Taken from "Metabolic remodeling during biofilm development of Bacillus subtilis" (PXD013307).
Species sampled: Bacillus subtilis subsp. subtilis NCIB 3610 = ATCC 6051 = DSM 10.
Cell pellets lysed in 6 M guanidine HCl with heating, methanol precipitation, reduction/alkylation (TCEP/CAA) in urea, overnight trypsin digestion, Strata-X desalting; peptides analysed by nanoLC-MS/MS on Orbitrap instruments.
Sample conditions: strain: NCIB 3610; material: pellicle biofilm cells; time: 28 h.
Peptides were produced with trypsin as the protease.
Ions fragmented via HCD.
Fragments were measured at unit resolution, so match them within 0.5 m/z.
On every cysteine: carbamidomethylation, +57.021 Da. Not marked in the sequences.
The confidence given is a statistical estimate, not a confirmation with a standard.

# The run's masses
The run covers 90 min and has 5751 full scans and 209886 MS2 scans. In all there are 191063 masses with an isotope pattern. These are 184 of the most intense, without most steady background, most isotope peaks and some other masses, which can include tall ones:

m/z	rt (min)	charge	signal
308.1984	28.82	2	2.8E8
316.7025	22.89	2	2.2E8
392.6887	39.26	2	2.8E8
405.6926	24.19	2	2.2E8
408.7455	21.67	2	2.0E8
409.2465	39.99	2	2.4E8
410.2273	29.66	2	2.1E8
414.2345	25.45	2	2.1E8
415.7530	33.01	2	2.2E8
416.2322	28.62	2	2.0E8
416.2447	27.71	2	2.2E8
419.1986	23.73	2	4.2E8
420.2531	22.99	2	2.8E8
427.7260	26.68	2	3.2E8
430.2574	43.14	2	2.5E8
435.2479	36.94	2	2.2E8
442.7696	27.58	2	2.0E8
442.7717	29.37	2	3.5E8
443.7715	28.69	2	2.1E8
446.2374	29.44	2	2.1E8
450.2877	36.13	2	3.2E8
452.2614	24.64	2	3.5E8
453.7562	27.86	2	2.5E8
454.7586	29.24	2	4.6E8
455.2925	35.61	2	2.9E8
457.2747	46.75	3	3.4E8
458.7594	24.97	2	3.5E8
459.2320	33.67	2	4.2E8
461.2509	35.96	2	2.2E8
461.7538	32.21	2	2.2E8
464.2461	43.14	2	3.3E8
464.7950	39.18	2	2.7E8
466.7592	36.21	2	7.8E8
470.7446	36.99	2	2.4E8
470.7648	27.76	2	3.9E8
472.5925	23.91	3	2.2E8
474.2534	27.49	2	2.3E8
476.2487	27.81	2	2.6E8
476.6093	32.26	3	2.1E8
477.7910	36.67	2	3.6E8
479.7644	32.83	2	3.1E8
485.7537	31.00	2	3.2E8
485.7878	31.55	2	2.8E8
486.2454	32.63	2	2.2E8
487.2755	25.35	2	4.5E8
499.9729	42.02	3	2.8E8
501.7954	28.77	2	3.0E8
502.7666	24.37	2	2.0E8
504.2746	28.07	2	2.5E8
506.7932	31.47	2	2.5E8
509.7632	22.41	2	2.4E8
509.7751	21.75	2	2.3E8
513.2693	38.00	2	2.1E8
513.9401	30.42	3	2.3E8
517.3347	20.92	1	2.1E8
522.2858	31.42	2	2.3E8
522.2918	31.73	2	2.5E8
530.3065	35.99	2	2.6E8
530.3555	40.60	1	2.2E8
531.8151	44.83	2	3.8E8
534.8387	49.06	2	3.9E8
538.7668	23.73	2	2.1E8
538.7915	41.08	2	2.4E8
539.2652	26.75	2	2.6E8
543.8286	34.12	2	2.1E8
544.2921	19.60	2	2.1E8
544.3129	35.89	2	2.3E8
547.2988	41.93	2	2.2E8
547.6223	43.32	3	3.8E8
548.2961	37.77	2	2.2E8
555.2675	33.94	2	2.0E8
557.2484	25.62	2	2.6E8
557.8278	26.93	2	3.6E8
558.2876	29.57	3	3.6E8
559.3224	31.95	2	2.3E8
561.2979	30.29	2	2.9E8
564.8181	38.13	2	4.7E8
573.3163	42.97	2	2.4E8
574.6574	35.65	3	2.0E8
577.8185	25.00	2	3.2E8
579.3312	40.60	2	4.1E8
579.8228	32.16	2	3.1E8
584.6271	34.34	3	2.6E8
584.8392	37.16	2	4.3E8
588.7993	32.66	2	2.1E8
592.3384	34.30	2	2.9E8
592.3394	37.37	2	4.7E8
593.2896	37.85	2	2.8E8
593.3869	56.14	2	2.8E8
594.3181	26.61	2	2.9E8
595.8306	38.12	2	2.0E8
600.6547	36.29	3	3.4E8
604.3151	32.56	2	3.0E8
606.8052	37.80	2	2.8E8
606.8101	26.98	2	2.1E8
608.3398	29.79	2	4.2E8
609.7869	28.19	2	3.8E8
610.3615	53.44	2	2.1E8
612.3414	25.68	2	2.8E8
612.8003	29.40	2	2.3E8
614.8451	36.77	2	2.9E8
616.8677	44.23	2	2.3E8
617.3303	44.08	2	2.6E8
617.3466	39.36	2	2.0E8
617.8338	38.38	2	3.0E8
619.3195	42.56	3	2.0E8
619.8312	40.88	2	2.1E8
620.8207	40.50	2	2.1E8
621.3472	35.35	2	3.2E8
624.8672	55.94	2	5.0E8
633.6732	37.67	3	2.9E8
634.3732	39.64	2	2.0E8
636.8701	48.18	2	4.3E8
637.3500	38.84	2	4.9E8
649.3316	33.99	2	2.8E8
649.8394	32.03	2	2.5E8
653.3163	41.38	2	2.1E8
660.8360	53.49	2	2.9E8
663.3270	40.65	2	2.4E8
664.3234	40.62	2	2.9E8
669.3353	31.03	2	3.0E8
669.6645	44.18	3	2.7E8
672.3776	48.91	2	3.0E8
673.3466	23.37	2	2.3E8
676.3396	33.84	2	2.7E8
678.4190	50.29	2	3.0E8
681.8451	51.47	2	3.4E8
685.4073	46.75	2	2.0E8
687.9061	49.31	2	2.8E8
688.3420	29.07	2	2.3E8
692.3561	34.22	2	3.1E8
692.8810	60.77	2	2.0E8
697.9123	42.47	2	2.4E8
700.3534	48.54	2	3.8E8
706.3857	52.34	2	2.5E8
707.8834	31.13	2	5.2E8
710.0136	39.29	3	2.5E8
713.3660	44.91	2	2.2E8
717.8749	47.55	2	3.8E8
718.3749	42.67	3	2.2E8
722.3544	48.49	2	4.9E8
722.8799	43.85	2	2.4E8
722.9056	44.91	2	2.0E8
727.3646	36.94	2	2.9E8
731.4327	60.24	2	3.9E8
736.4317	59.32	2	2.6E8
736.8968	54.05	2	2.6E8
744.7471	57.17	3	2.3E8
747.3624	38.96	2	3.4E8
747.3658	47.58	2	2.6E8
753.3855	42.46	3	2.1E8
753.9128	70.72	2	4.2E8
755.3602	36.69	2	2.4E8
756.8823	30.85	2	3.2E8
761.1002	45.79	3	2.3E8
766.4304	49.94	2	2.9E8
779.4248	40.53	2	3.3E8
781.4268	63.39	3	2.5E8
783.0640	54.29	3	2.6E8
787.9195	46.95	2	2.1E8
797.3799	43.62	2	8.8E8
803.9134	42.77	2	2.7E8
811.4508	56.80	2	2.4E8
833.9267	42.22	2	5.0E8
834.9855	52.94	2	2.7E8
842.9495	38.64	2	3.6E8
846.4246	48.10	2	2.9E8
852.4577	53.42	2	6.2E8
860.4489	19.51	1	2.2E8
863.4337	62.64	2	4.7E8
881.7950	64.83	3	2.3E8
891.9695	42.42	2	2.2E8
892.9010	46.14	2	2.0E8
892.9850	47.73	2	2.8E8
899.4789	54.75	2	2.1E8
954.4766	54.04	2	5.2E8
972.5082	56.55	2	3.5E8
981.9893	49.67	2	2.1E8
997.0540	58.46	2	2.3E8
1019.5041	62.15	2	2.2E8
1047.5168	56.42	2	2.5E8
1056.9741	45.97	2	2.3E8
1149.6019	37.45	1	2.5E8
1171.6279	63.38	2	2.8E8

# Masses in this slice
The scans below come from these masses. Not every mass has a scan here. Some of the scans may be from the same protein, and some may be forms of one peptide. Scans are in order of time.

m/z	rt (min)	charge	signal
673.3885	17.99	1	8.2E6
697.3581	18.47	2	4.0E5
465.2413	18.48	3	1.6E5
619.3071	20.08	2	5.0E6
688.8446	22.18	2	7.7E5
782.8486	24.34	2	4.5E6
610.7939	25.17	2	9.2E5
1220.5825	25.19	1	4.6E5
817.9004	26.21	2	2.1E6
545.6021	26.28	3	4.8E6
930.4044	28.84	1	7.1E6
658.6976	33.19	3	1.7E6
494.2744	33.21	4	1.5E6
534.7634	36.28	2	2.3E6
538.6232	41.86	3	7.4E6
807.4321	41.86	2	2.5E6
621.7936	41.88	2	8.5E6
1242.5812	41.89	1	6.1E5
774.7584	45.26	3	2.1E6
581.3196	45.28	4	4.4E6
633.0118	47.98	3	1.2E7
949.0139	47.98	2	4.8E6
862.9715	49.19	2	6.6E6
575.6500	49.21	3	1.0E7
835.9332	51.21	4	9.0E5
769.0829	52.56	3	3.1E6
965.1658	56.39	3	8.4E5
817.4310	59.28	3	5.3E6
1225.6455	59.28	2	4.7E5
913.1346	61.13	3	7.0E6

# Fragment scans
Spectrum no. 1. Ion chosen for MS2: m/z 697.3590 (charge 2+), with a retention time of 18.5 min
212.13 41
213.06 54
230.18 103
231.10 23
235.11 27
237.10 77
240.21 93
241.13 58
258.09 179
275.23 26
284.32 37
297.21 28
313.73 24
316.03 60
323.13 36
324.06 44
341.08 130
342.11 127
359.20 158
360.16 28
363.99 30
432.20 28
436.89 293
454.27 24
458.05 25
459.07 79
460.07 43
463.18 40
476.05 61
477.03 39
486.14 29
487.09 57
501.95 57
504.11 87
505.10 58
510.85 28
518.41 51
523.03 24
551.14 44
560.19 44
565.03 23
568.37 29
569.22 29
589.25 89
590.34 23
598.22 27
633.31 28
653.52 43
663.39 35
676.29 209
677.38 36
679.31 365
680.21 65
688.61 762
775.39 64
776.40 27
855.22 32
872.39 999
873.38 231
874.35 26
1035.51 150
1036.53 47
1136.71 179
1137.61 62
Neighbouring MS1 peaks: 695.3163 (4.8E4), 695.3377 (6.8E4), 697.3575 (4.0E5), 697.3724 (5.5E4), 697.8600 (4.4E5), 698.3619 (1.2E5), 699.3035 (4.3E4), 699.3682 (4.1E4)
Proposed peptide: QETYPVSSAQKR
Probability correct: 0.99
Assignments:
- a(2), 230.18
- b(2), 258.09
- b(3)-H2O, 341.08
- b(3), 359.20
- b(3) isotope, 360.16
- y(8)^2, 436.89
- b(4)-H2O, 504.11
- y(5), 589.25
- y(5) isotope, 590.34
- y(11)^2, 633.31
- y(6), 676.29
- y(6) isotope, 677.38
- p-H2O^2, 688.61
- y(7), 775.39
- y(7) isotope, 776.40
- y(8), 872.39
- y(8) isotope, 873.38
- y(9), 1035.51
- y(9) isotope, 1036.53
- y(10), 1136.71
- y(10) isotope, 1137.61

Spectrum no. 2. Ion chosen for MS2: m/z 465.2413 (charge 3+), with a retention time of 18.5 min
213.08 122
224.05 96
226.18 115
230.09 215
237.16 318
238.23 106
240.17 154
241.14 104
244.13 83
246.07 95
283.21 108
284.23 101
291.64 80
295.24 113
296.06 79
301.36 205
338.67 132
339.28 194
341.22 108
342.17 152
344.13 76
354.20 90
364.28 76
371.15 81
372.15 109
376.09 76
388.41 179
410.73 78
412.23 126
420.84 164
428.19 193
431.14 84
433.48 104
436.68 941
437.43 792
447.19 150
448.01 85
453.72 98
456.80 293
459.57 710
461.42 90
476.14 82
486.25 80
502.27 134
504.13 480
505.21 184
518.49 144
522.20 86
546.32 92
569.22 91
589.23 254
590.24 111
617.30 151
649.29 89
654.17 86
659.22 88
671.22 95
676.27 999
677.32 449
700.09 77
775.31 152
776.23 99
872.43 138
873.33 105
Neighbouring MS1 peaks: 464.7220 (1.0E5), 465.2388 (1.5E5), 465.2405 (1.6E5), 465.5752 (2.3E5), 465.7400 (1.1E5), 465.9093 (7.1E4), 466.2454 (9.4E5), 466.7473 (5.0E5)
Same neutral mass as scan 1, in a different charge state and at about the same time. The peaks in common include that scan's y(5), y(6), y(7), y(8) and y(8)^2.
Proposed peptide: QETYPVSSAQKR
Probability correct: 0.99
Assignments:
- y(5)^2, 295.24
- y(6)^2, 338.67
- y(7)^2, 388.41
- y(3), 431.14
- y(8)^2, 436.68
- y(4), 502.27
- b(4)-H2O, 504.13
- b(4)-H2O isotope, 505.21
- y(9)^2, 518.49
- b(4), 522.20
- b(10)^2, 546.32
- y(10)^2, 569.22
- y(5), 589.23
- y(5) isotope, 590.24
- y(6), 676.27
- y(6) isotope, 677.32
- y(7), 775.31
- y(7) isotope, 776.23
- y(8), 872.43

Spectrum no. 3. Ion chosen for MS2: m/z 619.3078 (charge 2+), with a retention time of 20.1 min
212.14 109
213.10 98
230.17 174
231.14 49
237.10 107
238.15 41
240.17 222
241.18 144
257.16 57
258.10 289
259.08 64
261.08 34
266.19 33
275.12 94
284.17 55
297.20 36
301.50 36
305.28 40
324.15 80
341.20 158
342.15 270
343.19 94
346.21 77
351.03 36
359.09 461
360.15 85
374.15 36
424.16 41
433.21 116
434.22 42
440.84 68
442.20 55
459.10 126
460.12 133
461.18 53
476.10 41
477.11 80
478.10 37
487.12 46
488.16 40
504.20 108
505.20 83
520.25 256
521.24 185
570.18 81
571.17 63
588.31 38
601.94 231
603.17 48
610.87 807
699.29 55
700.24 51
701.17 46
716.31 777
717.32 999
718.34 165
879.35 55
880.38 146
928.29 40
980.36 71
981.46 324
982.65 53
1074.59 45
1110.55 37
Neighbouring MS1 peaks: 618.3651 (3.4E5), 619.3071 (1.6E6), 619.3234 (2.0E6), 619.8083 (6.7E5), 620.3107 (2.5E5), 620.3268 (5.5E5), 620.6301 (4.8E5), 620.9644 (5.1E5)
Relative to scan 2, the neutral mass is about 156.10 Da lighter. Moved by the same mass: that scan's y(3) to 275.12 (y(2) here), y(4) to 346.21 (y(3) here), y(5) to 433.21 (y(4) here), y(6) to 520.25 (y(5) here), y(8) to 716.31 (y(7) here).
Proposed peptide: QETYPVSSAQK
Probability correct: 0.99
Assignments:
- a(2), 230.17
- b(2)-H2O, 240.17
- y(2)-H2O, 257.16
- b(2), 258.10
- y(2), 275.12
- b(3)-H2O, 341.20
- b(3)-NH3, 342.15
- y(3), 346.21
- b(3), 359.09
- b(3) isotope, 360.15
- y(4), 433.21
- y(4) isotope, 434.22
- b(4)-H2O, 504.20
- y(5), 520.25
- y(7)-NH3, 699.29
- y(7), 716.31
- b(6), 718.34
- y(8), 879.35
- b(10)-NH3, 1074.59

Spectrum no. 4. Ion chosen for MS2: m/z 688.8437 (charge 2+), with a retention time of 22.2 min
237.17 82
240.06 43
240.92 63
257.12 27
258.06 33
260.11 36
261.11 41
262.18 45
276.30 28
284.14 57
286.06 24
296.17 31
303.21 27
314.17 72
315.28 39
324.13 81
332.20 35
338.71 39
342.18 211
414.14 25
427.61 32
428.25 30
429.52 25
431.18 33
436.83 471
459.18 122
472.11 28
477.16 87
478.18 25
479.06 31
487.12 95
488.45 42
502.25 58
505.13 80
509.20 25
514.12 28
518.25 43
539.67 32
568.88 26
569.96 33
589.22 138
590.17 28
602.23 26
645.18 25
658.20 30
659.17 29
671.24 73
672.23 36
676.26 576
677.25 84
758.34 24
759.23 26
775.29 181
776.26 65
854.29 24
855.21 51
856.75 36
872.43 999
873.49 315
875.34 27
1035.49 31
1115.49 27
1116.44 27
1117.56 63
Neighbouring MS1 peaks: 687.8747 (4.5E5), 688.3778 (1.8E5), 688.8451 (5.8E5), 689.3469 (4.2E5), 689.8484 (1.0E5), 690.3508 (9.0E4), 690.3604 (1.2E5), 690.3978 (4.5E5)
Compared with scan 2, this peptide measures about 17.03 Da lighter. The peaks in common include that scan's y(3), y(4), y(5), y(6), y(7), y(8), y(8)^2 and y(9)^2. Moved by the same mass: that scan's b(4) to 505.13.
Proposed peptide: [Gln->pyro-Glu]-QETYPVSSAQKR
Probability correct: 0.99
Assignments:
- b(2), 240.92
- y(2)-NH3, 286.06
- y(2), 303.21
- b(3)-H2O, 324.13
- b(3), 342.18
- y(3)-NH3, 414.14
- y(3), 431.18
- y(8)^2, 436.83
- a(4), 477.16
- b(4)-H2O, 487.12
- y(4), 502.25
- b(4), 505.13
- y(9)^2, 518.25
- y(5), 589.22
- y(5) isotope, 590.17
- b(5), 602.23
- y(6)-H2O, 658.20
- y(6), 676.26
- y(6) isotope, 677.25
- y(7)-NH3, 758.34
- y(7), 775.29
- y(7) isotope, 776.26
- y(8), 872.43
- y(8) isotope, 873.49
- b(8), 875.34
- y(9), 1035.49

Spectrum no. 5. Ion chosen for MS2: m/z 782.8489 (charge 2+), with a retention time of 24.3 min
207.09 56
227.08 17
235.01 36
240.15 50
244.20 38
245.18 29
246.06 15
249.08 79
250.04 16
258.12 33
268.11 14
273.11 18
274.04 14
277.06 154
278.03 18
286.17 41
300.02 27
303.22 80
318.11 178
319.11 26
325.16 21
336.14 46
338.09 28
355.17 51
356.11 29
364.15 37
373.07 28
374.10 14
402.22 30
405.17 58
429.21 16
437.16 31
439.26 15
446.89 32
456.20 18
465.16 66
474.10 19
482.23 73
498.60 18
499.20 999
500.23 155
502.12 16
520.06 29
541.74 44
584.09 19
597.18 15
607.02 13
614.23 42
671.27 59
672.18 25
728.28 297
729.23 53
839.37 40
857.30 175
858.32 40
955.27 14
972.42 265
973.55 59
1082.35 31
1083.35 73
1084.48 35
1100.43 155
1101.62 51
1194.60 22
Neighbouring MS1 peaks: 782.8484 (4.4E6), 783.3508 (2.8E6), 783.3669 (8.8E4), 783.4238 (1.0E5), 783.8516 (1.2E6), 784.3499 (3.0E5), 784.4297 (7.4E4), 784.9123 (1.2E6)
Proposed peptide: TSFEQDEGGDPVQR
Probability correct: 0.99
Assignments:
- y(2)-NH3, 286.17
- y(2), 303.22
- b(3)-H2O, 318.11
- b(3), 336.14
- y(3), 402.22
- a(4), 437.16
- b(4), 465.16
- y(4)-NH3, 482.23
- y(4), 499.20
- y(4) isotope, 500.23
- y(5), 614.23
- y(6), 671.27
- y(6) isotope, 672.18
- y(7), 728.28
- y(7) isotope, 729.23
- y(8)-H2O, 839.37
- y(8), 857.30
- y(8) isotope, 858.32
- y(9), 972.42
- y(9) isotope, 973.55
- y(10)-H2O, 1082.35
- y(10)-NH3, 1083.35
- y(10)-NH3 isotope, 1084.48
- y(10), 1100.43
- y(10) isotope, 1101.62

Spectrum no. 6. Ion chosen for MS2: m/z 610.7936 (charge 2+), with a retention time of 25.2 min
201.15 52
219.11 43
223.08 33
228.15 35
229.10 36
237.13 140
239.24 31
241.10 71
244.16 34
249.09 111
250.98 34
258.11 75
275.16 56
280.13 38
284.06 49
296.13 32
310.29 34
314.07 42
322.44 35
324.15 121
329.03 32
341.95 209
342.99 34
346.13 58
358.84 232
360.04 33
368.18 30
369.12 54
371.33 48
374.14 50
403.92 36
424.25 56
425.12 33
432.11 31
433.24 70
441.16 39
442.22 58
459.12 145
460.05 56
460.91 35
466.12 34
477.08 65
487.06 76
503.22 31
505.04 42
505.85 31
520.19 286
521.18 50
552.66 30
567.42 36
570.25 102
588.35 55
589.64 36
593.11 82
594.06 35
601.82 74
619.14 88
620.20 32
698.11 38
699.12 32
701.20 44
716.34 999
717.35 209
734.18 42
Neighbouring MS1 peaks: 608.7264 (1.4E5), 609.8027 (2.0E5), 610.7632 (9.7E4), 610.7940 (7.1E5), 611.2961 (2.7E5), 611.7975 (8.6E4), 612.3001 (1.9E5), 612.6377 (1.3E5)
Compared with scan 3, this peptide measures about 17.03 Da lighter. Recurring here: scan 3's y(2), y(3), y(4), y(5) and y(7). Shifted by that mass: scan 3's b(2) to 241.10, b(3) to 341.95, b(6) to 701.20.
Proposed peptide: [Gln->pyro-Glu]-QETYPVSSAQK
Probability correct: 0.99
Assignments:
- b(2)-H2O, 223.08
- b(2), 241.10
- y(2), 275.16
- a(3), 314.07
- b(3)-H2O, 324.15
- b(3), 341.95
- y(3), 346.13
- y(7)^2, 358.84
- y(4), 433.24
- a(4), 477.08
- b(4)-H2O, 487.06
- b(4), 505.04
- y(5), 520.19
- y(5) isotope, 521.18
- y(6), 619.14
- y(6) isotope, 620.20
- b(6), 701.20
- y(7), 716.34
- y(7) isotope, 717.35

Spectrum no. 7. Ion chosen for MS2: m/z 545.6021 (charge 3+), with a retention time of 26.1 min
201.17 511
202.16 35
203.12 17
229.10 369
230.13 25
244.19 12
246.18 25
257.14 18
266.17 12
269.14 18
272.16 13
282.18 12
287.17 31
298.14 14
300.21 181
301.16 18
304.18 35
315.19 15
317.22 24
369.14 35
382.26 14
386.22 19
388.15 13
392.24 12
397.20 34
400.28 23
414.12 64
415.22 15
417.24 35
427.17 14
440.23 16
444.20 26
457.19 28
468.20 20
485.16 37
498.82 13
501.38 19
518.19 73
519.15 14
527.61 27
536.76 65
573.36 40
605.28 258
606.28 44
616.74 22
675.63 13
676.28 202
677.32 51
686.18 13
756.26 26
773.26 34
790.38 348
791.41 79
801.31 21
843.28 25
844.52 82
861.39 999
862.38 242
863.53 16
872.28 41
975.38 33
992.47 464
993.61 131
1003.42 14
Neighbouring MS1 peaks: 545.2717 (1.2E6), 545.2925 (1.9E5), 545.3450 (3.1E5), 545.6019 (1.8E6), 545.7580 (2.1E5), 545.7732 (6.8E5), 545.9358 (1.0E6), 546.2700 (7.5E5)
Proposed peptide: EGTDSPYEAIKPAEK
Probability correct: 0.90
Assignments:
- y(4), 444.20
- y(10)^2, 573.36
- y(11)^2, 616.74
- b(8)-H2O, 861.39
- b(8)-H2O isotope, 862.38

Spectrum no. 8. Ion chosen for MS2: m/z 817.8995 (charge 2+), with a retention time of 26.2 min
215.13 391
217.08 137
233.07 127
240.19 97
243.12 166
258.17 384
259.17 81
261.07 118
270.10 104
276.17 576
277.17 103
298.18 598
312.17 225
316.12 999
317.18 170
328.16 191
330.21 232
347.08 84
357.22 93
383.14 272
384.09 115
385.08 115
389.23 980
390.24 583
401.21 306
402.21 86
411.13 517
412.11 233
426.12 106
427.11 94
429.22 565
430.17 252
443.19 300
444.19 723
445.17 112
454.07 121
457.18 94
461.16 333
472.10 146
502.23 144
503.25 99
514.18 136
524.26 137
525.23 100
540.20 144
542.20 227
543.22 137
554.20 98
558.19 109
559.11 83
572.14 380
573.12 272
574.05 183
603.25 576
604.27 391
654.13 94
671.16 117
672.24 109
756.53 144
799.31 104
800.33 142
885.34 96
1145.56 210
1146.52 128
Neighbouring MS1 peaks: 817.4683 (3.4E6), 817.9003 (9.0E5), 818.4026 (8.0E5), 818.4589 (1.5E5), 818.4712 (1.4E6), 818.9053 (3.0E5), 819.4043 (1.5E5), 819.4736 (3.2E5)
Proposed peptide: EGTDSPYEAIKPAEK
Probability correct: 0.99
Assignments:
- b(3)-H2O, 270.10
- y(2), 276.17
- y(3)-NH3, 330.21
- y(3), 347.08
- b(4)-H2O, 385.08
- y(4)-H2O, 426.12
- y(8)^2, 443.19
- y(4), 444.19
- y(4) isotope, 445.17
- b(5)-H2O, 472.10
- y(5)-H2O, 554.20
- y(5), 572.14
- y(7), 756.53
- y(8), 885.34
- y(10), 1145.56
- y(10) isotope, 1146.52

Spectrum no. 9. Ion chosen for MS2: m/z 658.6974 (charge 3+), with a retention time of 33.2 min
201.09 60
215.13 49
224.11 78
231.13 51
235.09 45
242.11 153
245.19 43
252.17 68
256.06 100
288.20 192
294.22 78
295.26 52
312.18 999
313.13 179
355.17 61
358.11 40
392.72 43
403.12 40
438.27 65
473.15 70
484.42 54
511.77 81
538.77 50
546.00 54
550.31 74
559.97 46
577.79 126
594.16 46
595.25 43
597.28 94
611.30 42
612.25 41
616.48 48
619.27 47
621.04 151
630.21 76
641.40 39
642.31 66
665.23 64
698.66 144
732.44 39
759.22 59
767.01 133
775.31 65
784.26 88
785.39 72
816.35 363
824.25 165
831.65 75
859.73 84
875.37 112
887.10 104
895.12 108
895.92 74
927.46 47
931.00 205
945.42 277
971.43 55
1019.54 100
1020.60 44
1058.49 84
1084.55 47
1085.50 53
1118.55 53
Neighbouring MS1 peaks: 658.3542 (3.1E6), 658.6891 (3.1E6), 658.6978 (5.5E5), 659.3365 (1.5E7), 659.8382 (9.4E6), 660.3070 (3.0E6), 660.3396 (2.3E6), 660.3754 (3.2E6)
Proposed peptide: LSGQEDIIVGSPIAGRPHK
Probability correct: 0.99
Assignments:
- b(2), 201.09
- b(11)^2, 550.31
- y(11)^2, 559.97
- y(5), 594.16
- y(12)^2, 616.48
- y(18)^3, 621.04
- b(6), 630.21
- y(6), 665.23
- y(8), 875.37
- y(18)^2, 931.00
- y(9)-NH3, 945.42
- y(10), 1019.54
- y(10) isotope, 1020.60
- y(11), 1118.55

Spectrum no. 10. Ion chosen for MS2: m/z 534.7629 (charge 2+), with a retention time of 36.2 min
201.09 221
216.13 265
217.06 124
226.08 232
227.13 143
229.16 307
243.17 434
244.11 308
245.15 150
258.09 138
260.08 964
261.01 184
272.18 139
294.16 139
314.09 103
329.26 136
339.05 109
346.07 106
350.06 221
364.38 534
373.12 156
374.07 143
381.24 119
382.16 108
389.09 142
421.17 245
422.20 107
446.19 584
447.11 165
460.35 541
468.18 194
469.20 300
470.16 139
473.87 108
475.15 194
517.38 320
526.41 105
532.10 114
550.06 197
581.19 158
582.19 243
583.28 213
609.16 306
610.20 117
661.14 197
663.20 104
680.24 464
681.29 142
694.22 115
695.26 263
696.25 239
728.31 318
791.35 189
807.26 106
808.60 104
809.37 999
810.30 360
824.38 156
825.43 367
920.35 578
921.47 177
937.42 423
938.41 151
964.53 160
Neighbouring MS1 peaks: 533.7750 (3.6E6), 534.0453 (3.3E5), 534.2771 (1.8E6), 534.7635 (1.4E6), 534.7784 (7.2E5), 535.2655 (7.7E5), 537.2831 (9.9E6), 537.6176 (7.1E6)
Proposed peptide: MQEAYWLK
Probability correct: 0.99
Assignments:
- b(2) or y(2), 260.08
- b(3), 389.09
- y(3), 446.19
- y(3) isotope, 447.11
- b(4) or y(7)-H2O^2, 460.35
- y(7)^2, 469.20
- y(4), 609.16
- y(4) isotope, 610.20
- y(5), 680.24
- y(5) isotope, 681.29
- b(6)-H2O or y(6)-H2O, 791.35
- y(6), 809.37
- y(6) isotope, 810.30
- y(7), 937.42
- y(7) isotope, 938.41

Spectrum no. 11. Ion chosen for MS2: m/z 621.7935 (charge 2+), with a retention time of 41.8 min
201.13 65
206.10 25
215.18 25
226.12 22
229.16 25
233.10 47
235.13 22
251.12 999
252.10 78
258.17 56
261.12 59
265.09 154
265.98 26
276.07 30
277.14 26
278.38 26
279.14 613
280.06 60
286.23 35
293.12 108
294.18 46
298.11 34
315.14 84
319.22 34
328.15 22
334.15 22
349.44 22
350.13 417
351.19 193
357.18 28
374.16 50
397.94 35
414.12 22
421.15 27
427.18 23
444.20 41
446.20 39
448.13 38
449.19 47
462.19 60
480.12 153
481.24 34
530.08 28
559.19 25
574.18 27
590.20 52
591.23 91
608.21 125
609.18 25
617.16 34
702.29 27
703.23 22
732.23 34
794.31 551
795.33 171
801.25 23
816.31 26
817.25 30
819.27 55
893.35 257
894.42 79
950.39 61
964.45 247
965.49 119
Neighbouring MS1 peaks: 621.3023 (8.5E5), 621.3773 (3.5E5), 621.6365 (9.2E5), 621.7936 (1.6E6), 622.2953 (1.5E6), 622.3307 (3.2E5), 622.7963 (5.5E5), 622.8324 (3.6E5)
Proposed peptide: DYAVWQEGFK
Probability correct: 0.99
Assignments:
- a(2), 251.12
- b(2)-H2O, 261.12
- b(2), 279.14
- y(2), 294.18
- y(3)-NH3, 334.15
- b(3), 350.13
- y(3), 351.19
- a(4), 421.15
- b(4), 449.19
- y(4)-H2O, 462.19
- y(4), 480.12
- y(4) isotope, 481.24
- y(5)-H2O, 590.20
- y(5)-NH3, 591.23
- y(5), 608.21
- y(5) isotope, 609.18
- b(5)-H2O, 617.16
- y(6), 794.31
- y(6) isotope, 795.33
- y(7), 893.35
- y(7) isotope, 894.42
- y(8), 964.45
- y(8) isotope, 965.49

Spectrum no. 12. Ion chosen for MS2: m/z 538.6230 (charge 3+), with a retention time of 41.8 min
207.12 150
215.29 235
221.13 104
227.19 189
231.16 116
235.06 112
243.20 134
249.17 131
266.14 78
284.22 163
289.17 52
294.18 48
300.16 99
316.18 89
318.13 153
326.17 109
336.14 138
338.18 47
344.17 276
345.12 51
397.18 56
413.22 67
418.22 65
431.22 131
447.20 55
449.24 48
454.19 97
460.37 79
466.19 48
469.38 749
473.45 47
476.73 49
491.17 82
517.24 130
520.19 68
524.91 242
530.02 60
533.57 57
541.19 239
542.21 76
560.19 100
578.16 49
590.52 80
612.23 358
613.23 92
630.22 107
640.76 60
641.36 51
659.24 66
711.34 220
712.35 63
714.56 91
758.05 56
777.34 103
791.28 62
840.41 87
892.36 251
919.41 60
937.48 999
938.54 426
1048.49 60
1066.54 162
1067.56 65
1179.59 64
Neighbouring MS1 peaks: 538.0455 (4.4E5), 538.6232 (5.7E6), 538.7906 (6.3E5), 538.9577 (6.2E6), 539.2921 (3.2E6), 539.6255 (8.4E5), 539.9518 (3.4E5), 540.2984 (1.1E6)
Proposed peptide: VSFTLEPEVASGLHK
Probability correct: 0.99
Assignments:
- y(2)-H2O, 266.14
- y(2), 284.22
- b(3)-H2O, 316.18
- y(3), 397.18
- y(4), 454.19
- y(9)-H2O^2, 460.37
- y(9)^2, 469.38
- y(10)-H2O^2, 524.91
- y(5), 541.19
- y(5) isotope, 542.21
- y(11)^2, 590.52
- y(6), 612.23
- y(6) isotope, 613.23
- y(12)^2, 640.76
- b(6)-H2O, 659.24
- y(7), 711.34
- y(7) isotope, 712.35
- y(13)^2, 714.56
- y(14)^2, 758.05
- y(8), 840.41
- y(9)-H2O, 919.41
- y(9), 937.48
- y(9) isotope, 938.54
- y(10)-H2O, 1048.49
- y(10), 1066.54
- y(10) isotope, 1067.56
- y(11), 1179.59

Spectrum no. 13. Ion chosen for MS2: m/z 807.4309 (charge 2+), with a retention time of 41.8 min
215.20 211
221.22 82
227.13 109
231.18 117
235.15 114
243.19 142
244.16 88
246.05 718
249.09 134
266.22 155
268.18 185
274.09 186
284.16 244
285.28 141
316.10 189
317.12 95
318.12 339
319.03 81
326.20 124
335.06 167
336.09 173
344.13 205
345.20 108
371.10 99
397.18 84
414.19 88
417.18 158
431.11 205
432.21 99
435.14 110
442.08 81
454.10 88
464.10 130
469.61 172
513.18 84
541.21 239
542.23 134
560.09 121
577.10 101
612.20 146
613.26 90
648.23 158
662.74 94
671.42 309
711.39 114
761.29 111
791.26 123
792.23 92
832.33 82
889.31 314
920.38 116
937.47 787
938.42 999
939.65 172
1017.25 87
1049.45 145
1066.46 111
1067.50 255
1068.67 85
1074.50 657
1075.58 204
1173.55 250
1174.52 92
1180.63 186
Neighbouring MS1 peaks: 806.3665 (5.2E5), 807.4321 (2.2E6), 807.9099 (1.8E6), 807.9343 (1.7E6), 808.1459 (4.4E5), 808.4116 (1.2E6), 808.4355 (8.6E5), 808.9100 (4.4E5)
The same neutral mass as scan 12, at another charge and at about the same time. Recurring here: scan 12's y(2), y(3), y(4), y(5), y(6), y(7), y(9) and y(10).
Proposed peptide: VSFTLEPEVASGLHK
Probability correct: 0.99
Assignments:
- y(2)-H2O, 266.22
- y(2), 284.16
- b(3)-H2O, 316.10
- y(3), 397.18
- b(4)-H2O, 417.18
- b(4), 435.14
- y(4), 454.10
- y(5), 541.21
- y(6), 612.20
- y(7), 711.39
- y(9), 937.47
- y(10), 1066.46

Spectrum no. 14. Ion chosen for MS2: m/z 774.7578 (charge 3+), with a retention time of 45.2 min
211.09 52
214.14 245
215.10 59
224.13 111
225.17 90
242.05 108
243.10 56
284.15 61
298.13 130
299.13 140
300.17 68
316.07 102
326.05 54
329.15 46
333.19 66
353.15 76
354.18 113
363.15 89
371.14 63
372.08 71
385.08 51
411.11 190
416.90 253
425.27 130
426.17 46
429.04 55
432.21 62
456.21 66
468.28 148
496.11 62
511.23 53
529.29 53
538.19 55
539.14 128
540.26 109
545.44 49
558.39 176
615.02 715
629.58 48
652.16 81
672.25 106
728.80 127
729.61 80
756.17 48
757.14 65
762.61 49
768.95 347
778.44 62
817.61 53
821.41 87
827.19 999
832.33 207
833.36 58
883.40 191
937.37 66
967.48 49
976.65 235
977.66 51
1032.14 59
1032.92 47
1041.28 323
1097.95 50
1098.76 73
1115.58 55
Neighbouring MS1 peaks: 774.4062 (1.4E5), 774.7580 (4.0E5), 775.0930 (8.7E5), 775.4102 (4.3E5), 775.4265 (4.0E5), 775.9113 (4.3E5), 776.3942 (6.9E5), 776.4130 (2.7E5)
Proposed peptide: QLEGELPVLDLPADHARPPVR
Probability correct: 0.99
Assignments:
- a(2), 214.14
- b(2)-H2O, 224.13
- b(2), 242.05
- y(3)-NH3 or b(3)-NH3, 354.18
- b(4)-NH3, 411.11
- y(7)^2, 416.90
- y(4), 468.28
- y(10)^2, 558.39
- y(11)^2, 615.02
- b(6)-H2O, 652.16
- y(12)^2, 672.25
- y(13)^2, 728.80
- p-H2O^3, 768.95
- y(14)^2, 778.44
- y(15)^2, 827.19
- y(7), 832.33
- y(7) isotope, 833.36
- y(16)^2, 883.40
- y(18)^2 or b(18)^2, 976.65
- y(19)^2, 1041.28
- y(10), 1115.58

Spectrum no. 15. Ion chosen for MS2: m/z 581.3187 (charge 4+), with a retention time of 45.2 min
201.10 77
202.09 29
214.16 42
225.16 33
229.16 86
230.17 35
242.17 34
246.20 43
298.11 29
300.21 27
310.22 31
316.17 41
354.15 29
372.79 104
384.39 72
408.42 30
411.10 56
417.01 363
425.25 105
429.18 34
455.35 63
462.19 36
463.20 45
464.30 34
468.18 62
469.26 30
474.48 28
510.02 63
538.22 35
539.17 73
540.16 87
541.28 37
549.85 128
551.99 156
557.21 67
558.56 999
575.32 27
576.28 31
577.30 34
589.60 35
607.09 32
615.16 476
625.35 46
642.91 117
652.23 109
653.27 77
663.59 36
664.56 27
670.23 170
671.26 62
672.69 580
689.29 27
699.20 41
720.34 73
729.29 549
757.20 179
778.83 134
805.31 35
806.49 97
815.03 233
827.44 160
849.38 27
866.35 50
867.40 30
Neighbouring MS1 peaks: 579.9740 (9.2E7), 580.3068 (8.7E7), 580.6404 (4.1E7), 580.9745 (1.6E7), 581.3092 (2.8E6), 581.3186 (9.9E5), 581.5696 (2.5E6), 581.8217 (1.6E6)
Same neutral mass as scan 14, at another charge and at about the same time. The peaks in common include that scan's y(4), y(7)^2, y(10)^2, y(11)^2, y(12)^2, y(13)^2, y(14)^2 and y(15)^2.
Proposed peptide: QLEGELPVLDLPADHARPPVR
Probability correct: 0.99
Assignments:
- a(2), 214.16
- b(2), 242.17
- y(10)^3, 372.79
- y(7)^2, 417.01
- y(4), 468.18
- b(5)-NH3, 540.16
- b(5)-NH3 isotope, 541.28
- y(15)^3, 551.99
- b(5), 557.21
- y(10)^2, 558.56
- y(11)^2, 615.16
- b(6), 670.23
- b(6) isotope, 671.26
- y(12)^2, 672.69
- y(13)^2, 729.29
- y(14)^2, 778.83
- y(15)^2, 827.44
- b(8), 866.35
- b(8) isotope, 867.40

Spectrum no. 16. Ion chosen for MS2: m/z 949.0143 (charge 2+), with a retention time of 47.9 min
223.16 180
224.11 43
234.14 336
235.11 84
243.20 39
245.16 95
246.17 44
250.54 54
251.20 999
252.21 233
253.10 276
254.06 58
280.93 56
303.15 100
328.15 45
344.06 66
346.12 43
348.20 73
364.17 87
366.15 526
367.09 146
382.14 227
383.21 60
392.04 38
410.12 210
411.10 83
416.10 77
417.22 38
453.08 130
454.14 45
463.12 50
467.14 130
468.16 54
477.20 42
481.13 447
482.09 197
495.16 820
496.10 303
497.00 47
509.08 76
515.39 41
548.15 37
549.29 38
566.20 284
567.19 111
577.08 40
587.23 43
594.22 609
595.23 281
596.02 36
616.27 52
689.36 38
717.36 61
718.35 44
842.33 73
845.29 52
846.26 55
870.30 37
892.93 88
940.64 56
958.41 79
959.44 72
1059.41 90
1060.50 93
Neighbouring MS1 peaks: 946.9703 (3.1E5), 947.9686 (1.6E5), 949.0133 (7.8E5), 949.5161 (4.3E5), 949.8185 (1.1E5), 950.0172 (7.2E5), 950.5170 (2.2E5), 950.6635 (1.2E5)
Proposed peptide: IHDEVPFTLQTTVLGAR
Probability correct: 0.99
Assignments:
- a(2), 223.16
- b(2), 251.20
- y(3), 303.15
- b(3)-H2O, 348.20
- b(3), 366.15
- b(3) isotope, 367.09
- y(4), 416.10
- a(4), 467.14
- b(4)-H2O, 477.20
- b(4), 495.16
- b(4) isotope, 496.10
- y(5), 515.39
- a(5), 566.20
- b(5), 594.22
- b(5) isotope, 595.23
- y(6), 616.27
- y(7), 717.36
- y(16)^2, 892.93

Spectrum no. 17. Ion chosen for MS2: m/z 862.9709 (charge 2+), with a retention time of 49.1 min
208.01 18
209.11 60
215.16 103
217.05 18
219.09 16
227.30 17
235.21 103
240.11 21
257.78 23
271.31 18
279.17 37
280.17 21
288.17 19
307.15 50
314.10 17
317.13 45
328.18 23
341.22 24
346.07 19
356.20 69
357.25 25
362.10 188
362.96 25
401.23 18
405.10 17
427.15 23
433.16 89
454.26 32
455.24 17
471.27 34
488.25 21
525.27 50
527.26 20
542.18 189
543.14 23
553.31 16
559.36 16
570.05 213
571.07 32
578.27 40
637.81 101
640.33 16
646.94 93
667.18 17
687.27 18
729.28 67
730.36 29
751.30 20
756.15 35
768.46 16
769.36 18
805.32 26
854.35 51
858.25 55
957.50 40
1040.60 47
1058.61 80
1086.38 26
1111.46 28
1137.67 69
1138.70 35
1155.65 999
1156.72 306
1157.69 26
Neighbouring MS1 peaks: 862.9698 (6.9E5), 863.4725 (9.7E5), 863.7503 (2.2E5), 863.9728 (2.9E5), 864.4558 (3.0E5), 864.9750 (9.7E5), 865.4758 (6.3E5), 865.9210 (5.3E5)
Proposed peptide: DVFAHPTVEGLATVIR
Probability correct: 0.99
Assignments:
- b(2), 215.16
- y(2), 288.17
- b(3), 362.10
- b(3) isotope, 362.96
- b(4), 433.16
- y(4)-NH3, 471.27
- y(4), 488.25
- a(5) or y(5)-NH3, 542.18
- b(5), 570.05
- b(5) isotope, 571.07
- y(11)^2, 578.27
- y(12)-H2O^2, 637.81
- y(12)^2, 646.94
- y(7), 729.28
- y(7) isotope, 730.36
- y(9), 957.50
- y(10)-H2O, 1040.60
- y(10), 1058.61
- y(11)-H2O, 1137.67
- y(11), 1155.65
- y(11) isotope, 1156.72

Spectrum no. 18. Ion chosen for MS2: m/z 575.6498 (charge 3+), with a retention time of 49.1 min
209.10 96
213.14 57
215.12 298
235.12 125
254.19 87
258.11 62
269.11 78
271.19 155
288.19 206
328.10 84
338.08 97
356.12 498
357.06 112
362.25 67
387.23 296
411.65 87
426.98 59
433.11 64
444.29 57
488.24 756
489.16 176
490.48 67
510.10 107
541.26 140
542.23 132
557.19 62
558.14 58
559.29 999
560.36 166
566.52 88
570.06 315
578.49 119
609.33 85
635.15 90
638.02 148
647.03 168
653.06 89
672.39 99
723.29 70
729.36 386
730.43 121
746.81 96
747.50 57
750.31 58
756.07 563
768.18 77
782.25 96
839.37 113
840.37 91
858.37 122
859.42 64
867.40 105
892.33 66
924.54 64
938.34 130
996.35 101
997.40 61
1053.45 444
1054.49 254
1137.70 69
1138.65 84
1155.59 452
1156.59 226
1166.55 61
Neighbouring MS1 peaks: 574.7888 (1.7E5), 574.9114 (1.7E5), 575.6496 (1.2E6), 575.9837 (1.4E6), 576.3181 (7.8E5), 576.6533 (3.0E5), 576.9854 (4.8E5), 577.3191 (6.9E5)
Same neutral mass as scan 17, at another charge and at about the same time. Recurring here: scan 17's b(3), b(4), y(2), y(4), y(7), y(11), y(11)^2 and y(12)^2.
Proposed peptide: DVFAHPTVEGLATVIR
Probability correct: 0.99
Assignments:
- b(2), 215.12
- y(2), 288.19
- b(3), 362.25
- y(3), 387.23
- b(4), 433.11
- y(4), 488.24
- y(4) isotope, 489.16
- y(5)-H2O, 541.26
- y(5), 559.29
- y(5) isotope, 560.36
- y(11)^2, 578.49
- y(12)-H2O^2, 638.02
- y(12)^2, 647.03
- y(6), 672.39
- y(7), 729.36
- y(7) isotope, 730.43
- y(14)-H2O^2, 746.81
- b(7)-H2O, 750.31
- y(14)^2, 756.07
- b(7), 768.18
- y(8), 858.37
- y(8) isotope, 859.42
- b(8), 867.40
- b(9), 996.35
- b(9) isotope, 997.40
- b(10), 1053.45
- b(10) isotope, 1054.49
- y(11), 1155.59
- y(11) isotope, 1156.59
- b(11), 1166.55

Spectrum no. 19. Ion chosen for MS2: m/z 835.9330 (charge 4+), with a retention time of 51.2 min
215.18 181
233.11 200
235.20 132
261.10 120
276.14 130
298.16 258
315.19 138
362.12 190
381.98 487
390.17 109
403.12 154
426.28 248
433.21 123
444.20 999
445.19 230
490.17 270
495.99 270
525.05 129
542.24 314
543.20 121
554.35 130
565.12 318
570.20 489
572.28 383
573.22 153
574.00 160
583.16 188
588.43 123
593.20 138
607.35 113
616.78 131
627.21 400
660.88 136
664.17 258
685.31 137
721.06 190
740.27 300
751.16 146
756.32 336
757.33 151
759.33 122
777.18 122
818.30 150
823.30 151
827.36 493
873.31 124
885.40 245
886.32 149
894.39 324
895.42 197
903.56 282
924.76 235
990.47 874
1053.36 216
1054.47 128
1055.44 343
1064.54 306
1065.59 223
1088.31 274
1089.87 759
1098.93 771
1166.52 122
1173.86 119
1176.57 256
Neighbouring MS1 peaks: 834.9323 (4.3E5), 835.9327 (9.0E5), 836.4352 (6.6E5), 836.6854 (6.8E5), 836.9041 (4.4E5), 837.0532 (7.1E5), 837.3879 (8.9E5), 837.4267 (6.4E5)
Compared with scan 18, this peptide measures about 1615.78 Da heavier. Recurring here: scan 18's b(2), b(3), b(4), b(10) and b(11).
Proposed peptide: DVFAHPTVEGLATVIREGTDSPYEAIKPAEK
Probability correct: 0.99
Assignments:
- b(2), 215.18
- y(2), 276.14
- b(3), 362.12
- b(4), 433.21
- y(4), 444.20
- y(4) isotope, 445.19
- a(5), 542.24
- b(5), 570.20
- y(5), 572.28
- y(5) isotope, 573.22
- y(11)^2, 616.78
- y(6), 685.31
- y(7), 756.32
- y(7) isotope, 757.33
- y(15)^2, 818.30
- y(8), 885.40
- y(8) isotope, 886.32
- y(26)^3, 924.76
- b(10), 1053.36
- b(10) isotope, 1054.47
- b(20)^2, 1055.44
- y(20)^2, 1088.31
- b(21)^2, 1098.93
- b(11), 1166.52

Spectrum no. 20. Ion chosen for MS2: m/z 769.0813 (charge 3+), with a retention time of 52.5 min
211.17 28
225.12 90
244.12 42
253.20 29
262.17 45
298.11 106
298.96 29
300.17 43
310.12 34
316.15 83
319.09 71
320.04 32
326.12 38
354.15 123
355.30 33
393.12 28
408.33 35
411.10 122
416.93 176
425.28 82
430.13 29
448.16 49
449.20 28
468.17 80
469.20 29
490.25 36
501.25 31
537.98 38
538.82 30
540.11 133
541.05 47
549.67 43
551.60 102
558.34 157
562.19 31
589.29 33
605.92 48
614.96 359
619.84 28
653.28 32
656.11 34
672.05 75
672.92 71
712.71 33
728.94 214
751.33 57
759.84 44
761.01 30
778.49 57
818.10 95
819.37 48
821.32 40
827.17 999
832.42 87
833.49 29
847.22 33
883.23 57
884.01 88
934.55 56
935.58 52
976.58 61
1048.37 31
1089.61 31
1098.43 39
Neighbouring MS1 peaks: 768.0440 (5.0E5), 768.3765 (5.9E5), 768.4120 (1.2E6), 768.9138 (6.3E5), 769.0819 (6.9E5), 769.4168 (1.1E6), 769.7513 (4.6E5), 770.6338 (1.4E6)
Compared with scan 15, the neutral mass is about 17.02 Da lighter. The peaks in common include scan 15's y(4), y(7)^2, y(10)^2, y(11)^2, y(13)^2, y(14)^2, y(15)^2 and y(15)^3. Moved by the same mass: scan 15's b(2) to 225.12, b(5) to 540.11, b(6) to 653.28.
Proposed peptide: [Gln->pyro-Glu]-QLEGELPVLDLPADHARPPVR
Probability correct: 0.99
Assignments:
- b(2), 225.12
- a(3), 326.12
- b(3) or y(3)-NH3, 354.15
- b(4)-H2O, 393.12
- b(4), 411.10
- y(7)^2, 416.93
- b(8)^2, 425.28
- y(4), 468.17
- y(4) isotope, 469.20
- b(5), 540.11
- b(5) isotope, 541.05
- y(15)^3, 551.60
- y(10)^2, 558.34
- y(11)^2, 614.96
- b(6), 653.28
- y(13)^2, 728.94
- y(14)^2, 778.49
- y(15)-H2O^2, 818.10
- y(15)^2, 827.17
- y(7), 832.42
- y(7) isotope, 833.49
- y(18)^2, 976.58

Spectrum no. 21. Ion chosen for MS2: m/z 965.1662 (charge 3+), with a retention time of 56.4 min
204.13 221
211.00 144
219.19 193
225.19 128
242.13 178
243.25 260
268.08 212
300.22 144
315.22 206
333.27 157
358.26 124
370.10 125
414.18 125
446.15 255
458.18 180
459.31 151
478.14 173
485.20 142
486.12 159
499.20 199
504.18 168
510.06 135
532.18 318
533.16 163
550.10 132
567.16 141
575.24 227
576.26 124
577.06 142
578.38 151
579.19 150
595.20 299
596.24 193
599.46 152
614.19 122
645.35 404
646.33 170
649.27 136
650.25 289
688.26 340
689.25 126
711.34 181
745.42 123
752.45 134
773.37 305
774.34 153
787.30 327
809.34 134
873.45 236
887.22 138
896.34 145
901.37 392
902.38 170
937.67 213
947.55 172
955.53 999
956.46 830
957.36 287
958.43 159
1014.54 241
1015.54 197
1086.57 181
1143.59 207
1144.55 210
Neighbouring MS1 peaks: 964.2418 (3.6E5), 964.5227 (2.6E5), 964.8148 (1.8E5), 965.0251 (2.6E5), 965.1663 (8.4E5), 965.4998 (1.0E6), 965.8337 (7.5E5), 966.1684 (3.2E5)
Proposed peptide: RIYVLQQLEDGGTGYNMPAVLELEGK
Probability correct: 0.99
Assignments:
- y(2), 204.13
- a(2), 242.13
- y(4), 446.15
- b(4), 532.18
- y(5), 575.24
- b(5), 645.35
- b(5) isotope, 646.33
- y(6), 688.26
- y(6) isotope, 689.25
- a(6), 745.42
- b(6), 773.37
- b(6) isotope, 774.34
- y(7), 787.30
- a(7), 873.45
- b(7), 901.37
- b(7) isotope, 902.38
- y(9), 955.53
- b(8), 1014.54
- b(8) isotope, 1015.54
- y(10), 1086.57
- b(9), 1143.59

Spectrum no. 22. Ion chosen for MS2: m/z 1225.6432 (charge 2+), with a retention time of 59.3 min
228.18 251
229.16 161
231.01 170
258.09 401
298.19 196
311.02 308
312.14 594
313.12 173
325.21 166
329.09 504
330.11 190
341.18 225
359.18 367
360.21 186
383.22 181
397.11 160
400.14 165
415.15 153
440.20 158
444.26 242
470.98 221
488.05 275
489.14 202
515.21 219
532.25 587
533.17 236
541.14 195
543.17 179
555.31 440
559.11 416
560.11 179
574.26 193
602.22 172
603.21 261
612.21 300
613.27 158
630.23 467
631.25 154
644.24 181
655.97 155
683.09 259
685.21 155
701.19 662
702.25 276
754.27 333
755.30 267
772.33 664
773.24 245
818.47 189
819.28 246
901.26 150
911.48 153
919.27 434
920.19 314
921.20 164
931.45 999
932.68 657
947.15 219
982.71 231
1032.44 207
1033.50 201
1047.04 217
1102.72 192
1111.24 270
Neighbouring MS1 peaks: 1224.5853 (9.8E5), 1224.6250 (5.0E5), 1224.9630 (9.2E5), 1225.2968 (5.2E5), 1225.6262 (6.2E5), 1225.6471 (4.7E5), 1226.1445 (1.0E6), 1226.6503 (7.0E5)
Proposed peptide: TEQEAAAAFIKPFDLSQAPLFR
Probability correct: 0.99
Assignments:
- b(2), 231.01
- b(3), 359.18
- b(4)-NH3, 470.98
- b(4), 488.05
- y(4)-NH3, 515.21
- y(4), 532.25
- y(4) isotope, 533.17
- b(5)-H2O, 541.14
- b(5), 559.11
- b(5) isotope, 560.11
- a(6), 602.22
- y(5), 603.21
- b(6)-H2O, 612.21
- b(6)-H2O isotope, 613.27
- b(6), 630.23
- b(6) isotope, 631.25
- b(7), 701.19
- b(7) isotope, 702.25
- b(8)-H2O, 754.27
- b(8), 772.33
- b(8) isotope, 773.24
- y(7), 818.47
- b(9)-H2O, 901.26
- b(9), 919.27
- b(9) isotope, 920.19
- y(8), 931.45
- b(10), 1032.44

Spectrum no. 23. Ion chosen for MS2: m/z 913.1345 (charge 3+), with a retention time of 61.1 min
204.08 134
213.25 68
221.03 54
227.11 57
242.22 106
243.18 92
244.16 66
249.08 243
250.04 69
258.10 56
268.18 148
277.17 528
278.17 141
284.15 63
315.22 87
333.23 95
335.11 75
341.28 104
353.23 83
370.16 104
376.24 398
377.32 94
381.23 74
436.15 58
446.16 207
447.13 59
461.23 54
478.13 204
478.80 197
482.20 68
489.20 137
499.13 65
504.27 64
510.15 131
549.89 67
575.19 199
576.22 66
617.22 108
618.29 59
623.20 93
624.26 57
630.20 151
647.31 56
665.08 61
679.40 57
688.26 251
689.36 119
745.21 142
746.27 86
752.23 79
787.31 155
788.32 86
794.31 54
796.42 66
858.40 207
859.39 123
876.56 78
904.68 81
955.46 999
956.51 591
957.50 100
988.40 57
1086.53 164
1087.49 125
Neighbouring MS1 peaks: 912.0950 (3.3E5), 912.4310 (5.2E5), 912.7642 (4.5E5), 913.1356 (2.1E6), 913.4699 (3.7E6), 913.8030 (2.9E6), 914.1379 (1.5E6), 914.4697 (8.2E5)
Relative to scan 21, the neutral mass is about 156.10 Da lighter. Shared peaks include that scan's y(2), y(4), y(5), y(6), y(7), y(9) and y(10). Moved by the same mass: scan 21's b(4) to 376.24 (b(3) here), b(5) to 489.20 (b(4) here), b(6) to 617.22 (b(5) here), b(7) to 745.21 (b(6) here).
Proposed peptide: IYVLQQLEDGGTGYNMPAVLELEGK
Probability correct: 0.99
Assignments:
- y(2), 204.08
- a(2), 249.08
- b(2), 277.17
- b(3), 376.24
- b(3) isotope, 377.32
- y(4), 446.16
- y(4) isotope, 447.13
- a(4), 461.23
- y(9)^2, 478.13
- b(4), 489.20
- y(5), 575.19
- y(5) isotope, 576.22
- b(5), 617.22
- y(6), 688.26
- y(6) isotope, 689.36
- b(6), 745.21
- b(6) isotope, 746.27
- y(14)-H2O^2, 752.23
- y(7), 787.31
- y(7) isotope, 788.32
- y(8) or b(7), 858.40
- y(9), 955.46
- y(9) isotope, 956.51
- y(10), 1086.53
- y(10) isotope, 1087.49

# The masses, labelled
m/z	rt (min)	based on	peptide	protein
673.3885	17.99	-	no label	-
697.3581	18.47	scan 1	QETYPVSSAQKR	ppsD (or a close relative)
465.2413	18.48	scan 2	QETYPVSSAQKR	ppsD (or a close relative)
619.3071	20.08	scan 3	QETYPVSSAQK	ppsD (or a close relative)
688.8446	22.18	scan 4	[Gln->pyro-Glu]-QETYPVSSAQKR	ppsD (or a close relative)
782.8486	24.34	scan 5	TSFEQDEGGDPVQR	ppsD
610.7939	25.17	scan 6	[Gln->pyro-Glu]-QETYPVSSAQK	ppsD (or a close relative)
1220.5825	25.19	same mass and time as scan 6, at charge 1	[Gln->pyro-Glu]-QETYPVSSAQK	ppsD (or a close relative)
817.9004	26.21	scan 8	EGTDSPYEAIKPAEK	ppsD (or a close relative)
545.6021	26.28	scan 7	EGTDSPYEAIKPAEK	ppsD (or a close relative)
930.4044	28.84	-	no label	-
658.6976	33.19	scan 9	LSGQEDIIVGSPIAGRPHK	ppsD (or a close relative)
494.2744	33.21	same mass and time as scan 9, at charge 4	LSGQEDIIVGSPIAGRPHK	ppsD (or a close relative)
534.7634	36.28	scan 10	MQEAYWLK	ppsD
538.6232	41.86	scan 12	VSFTLEPEVASGLHK	ppsD
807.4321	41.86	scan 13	VSFTLEPEVASGLHK	ppsD
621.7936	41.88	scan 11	DYAVWQEGFK	ppsD (or a close relative)
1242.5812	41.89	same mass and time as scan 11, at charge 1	DYAVWQEGFK	ppsD (or a close relative)
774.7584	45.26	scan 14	QLEGELPVLDLPADHARPPVR	ppsD (or a close relative)
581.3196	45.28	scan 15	QLEGELPVLDLPADHARPPVR	ppsD (or a close relative)
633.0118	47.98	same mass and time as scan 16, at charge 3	IHDEVPFTLQTTVLGAR	ppsD (or a close relative)
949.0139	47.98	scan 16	IHDEVPFTLQTTVLGAR	ppsD (or a close relative)
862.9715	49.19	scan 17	DVFAHPTVEGLATVIR	ppsD (or a close relative)
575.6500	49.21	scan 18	DVFAHPTVEGLATVIR	ppsD (or a close relative)
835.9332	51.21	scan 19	DVFAHPTVEGLATVIREGTDSPYEAIKPAEK	ppsD (or a close relative)
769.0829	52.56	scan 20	[Gln->pyro-Glu]-QLEGELPVLDLPADHARPPVR	ppsD (or a close relative)
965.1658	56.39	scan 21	RIYVLQQLEDGGTGYNMPAVLELEGK	ppsD (or a close relative)
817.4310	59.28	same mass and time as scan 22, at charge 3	TEQEAAAAFIKPFDLSQAPLFR	ppsD (or a close relative)
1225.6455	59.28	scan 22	TEQEAAAAFIKPFDLSQAPLFR	ppsD (or a close relative)
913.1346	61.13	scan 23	IYVLQQLEDGGTGYNMPAVLELEGK	ppsD (or a close relative)

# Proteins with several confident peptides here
- Scans 1, 2, 3, 4, 5, 6, 7, 8, 9, 10, 11, 12, 13, 14, 15, 16, 17, 18, 19, 20, 21, 22 and 23: 15 peptides of Plipastatin synthase subunit D (ppsD, P94459). These scans cover residues 2054-2121, 2143-2195, 2247-2256, 2263-2291, 2298-2312 and 2336-2354 of its 3603 residues. 12 of the peptides could also come from a close relative.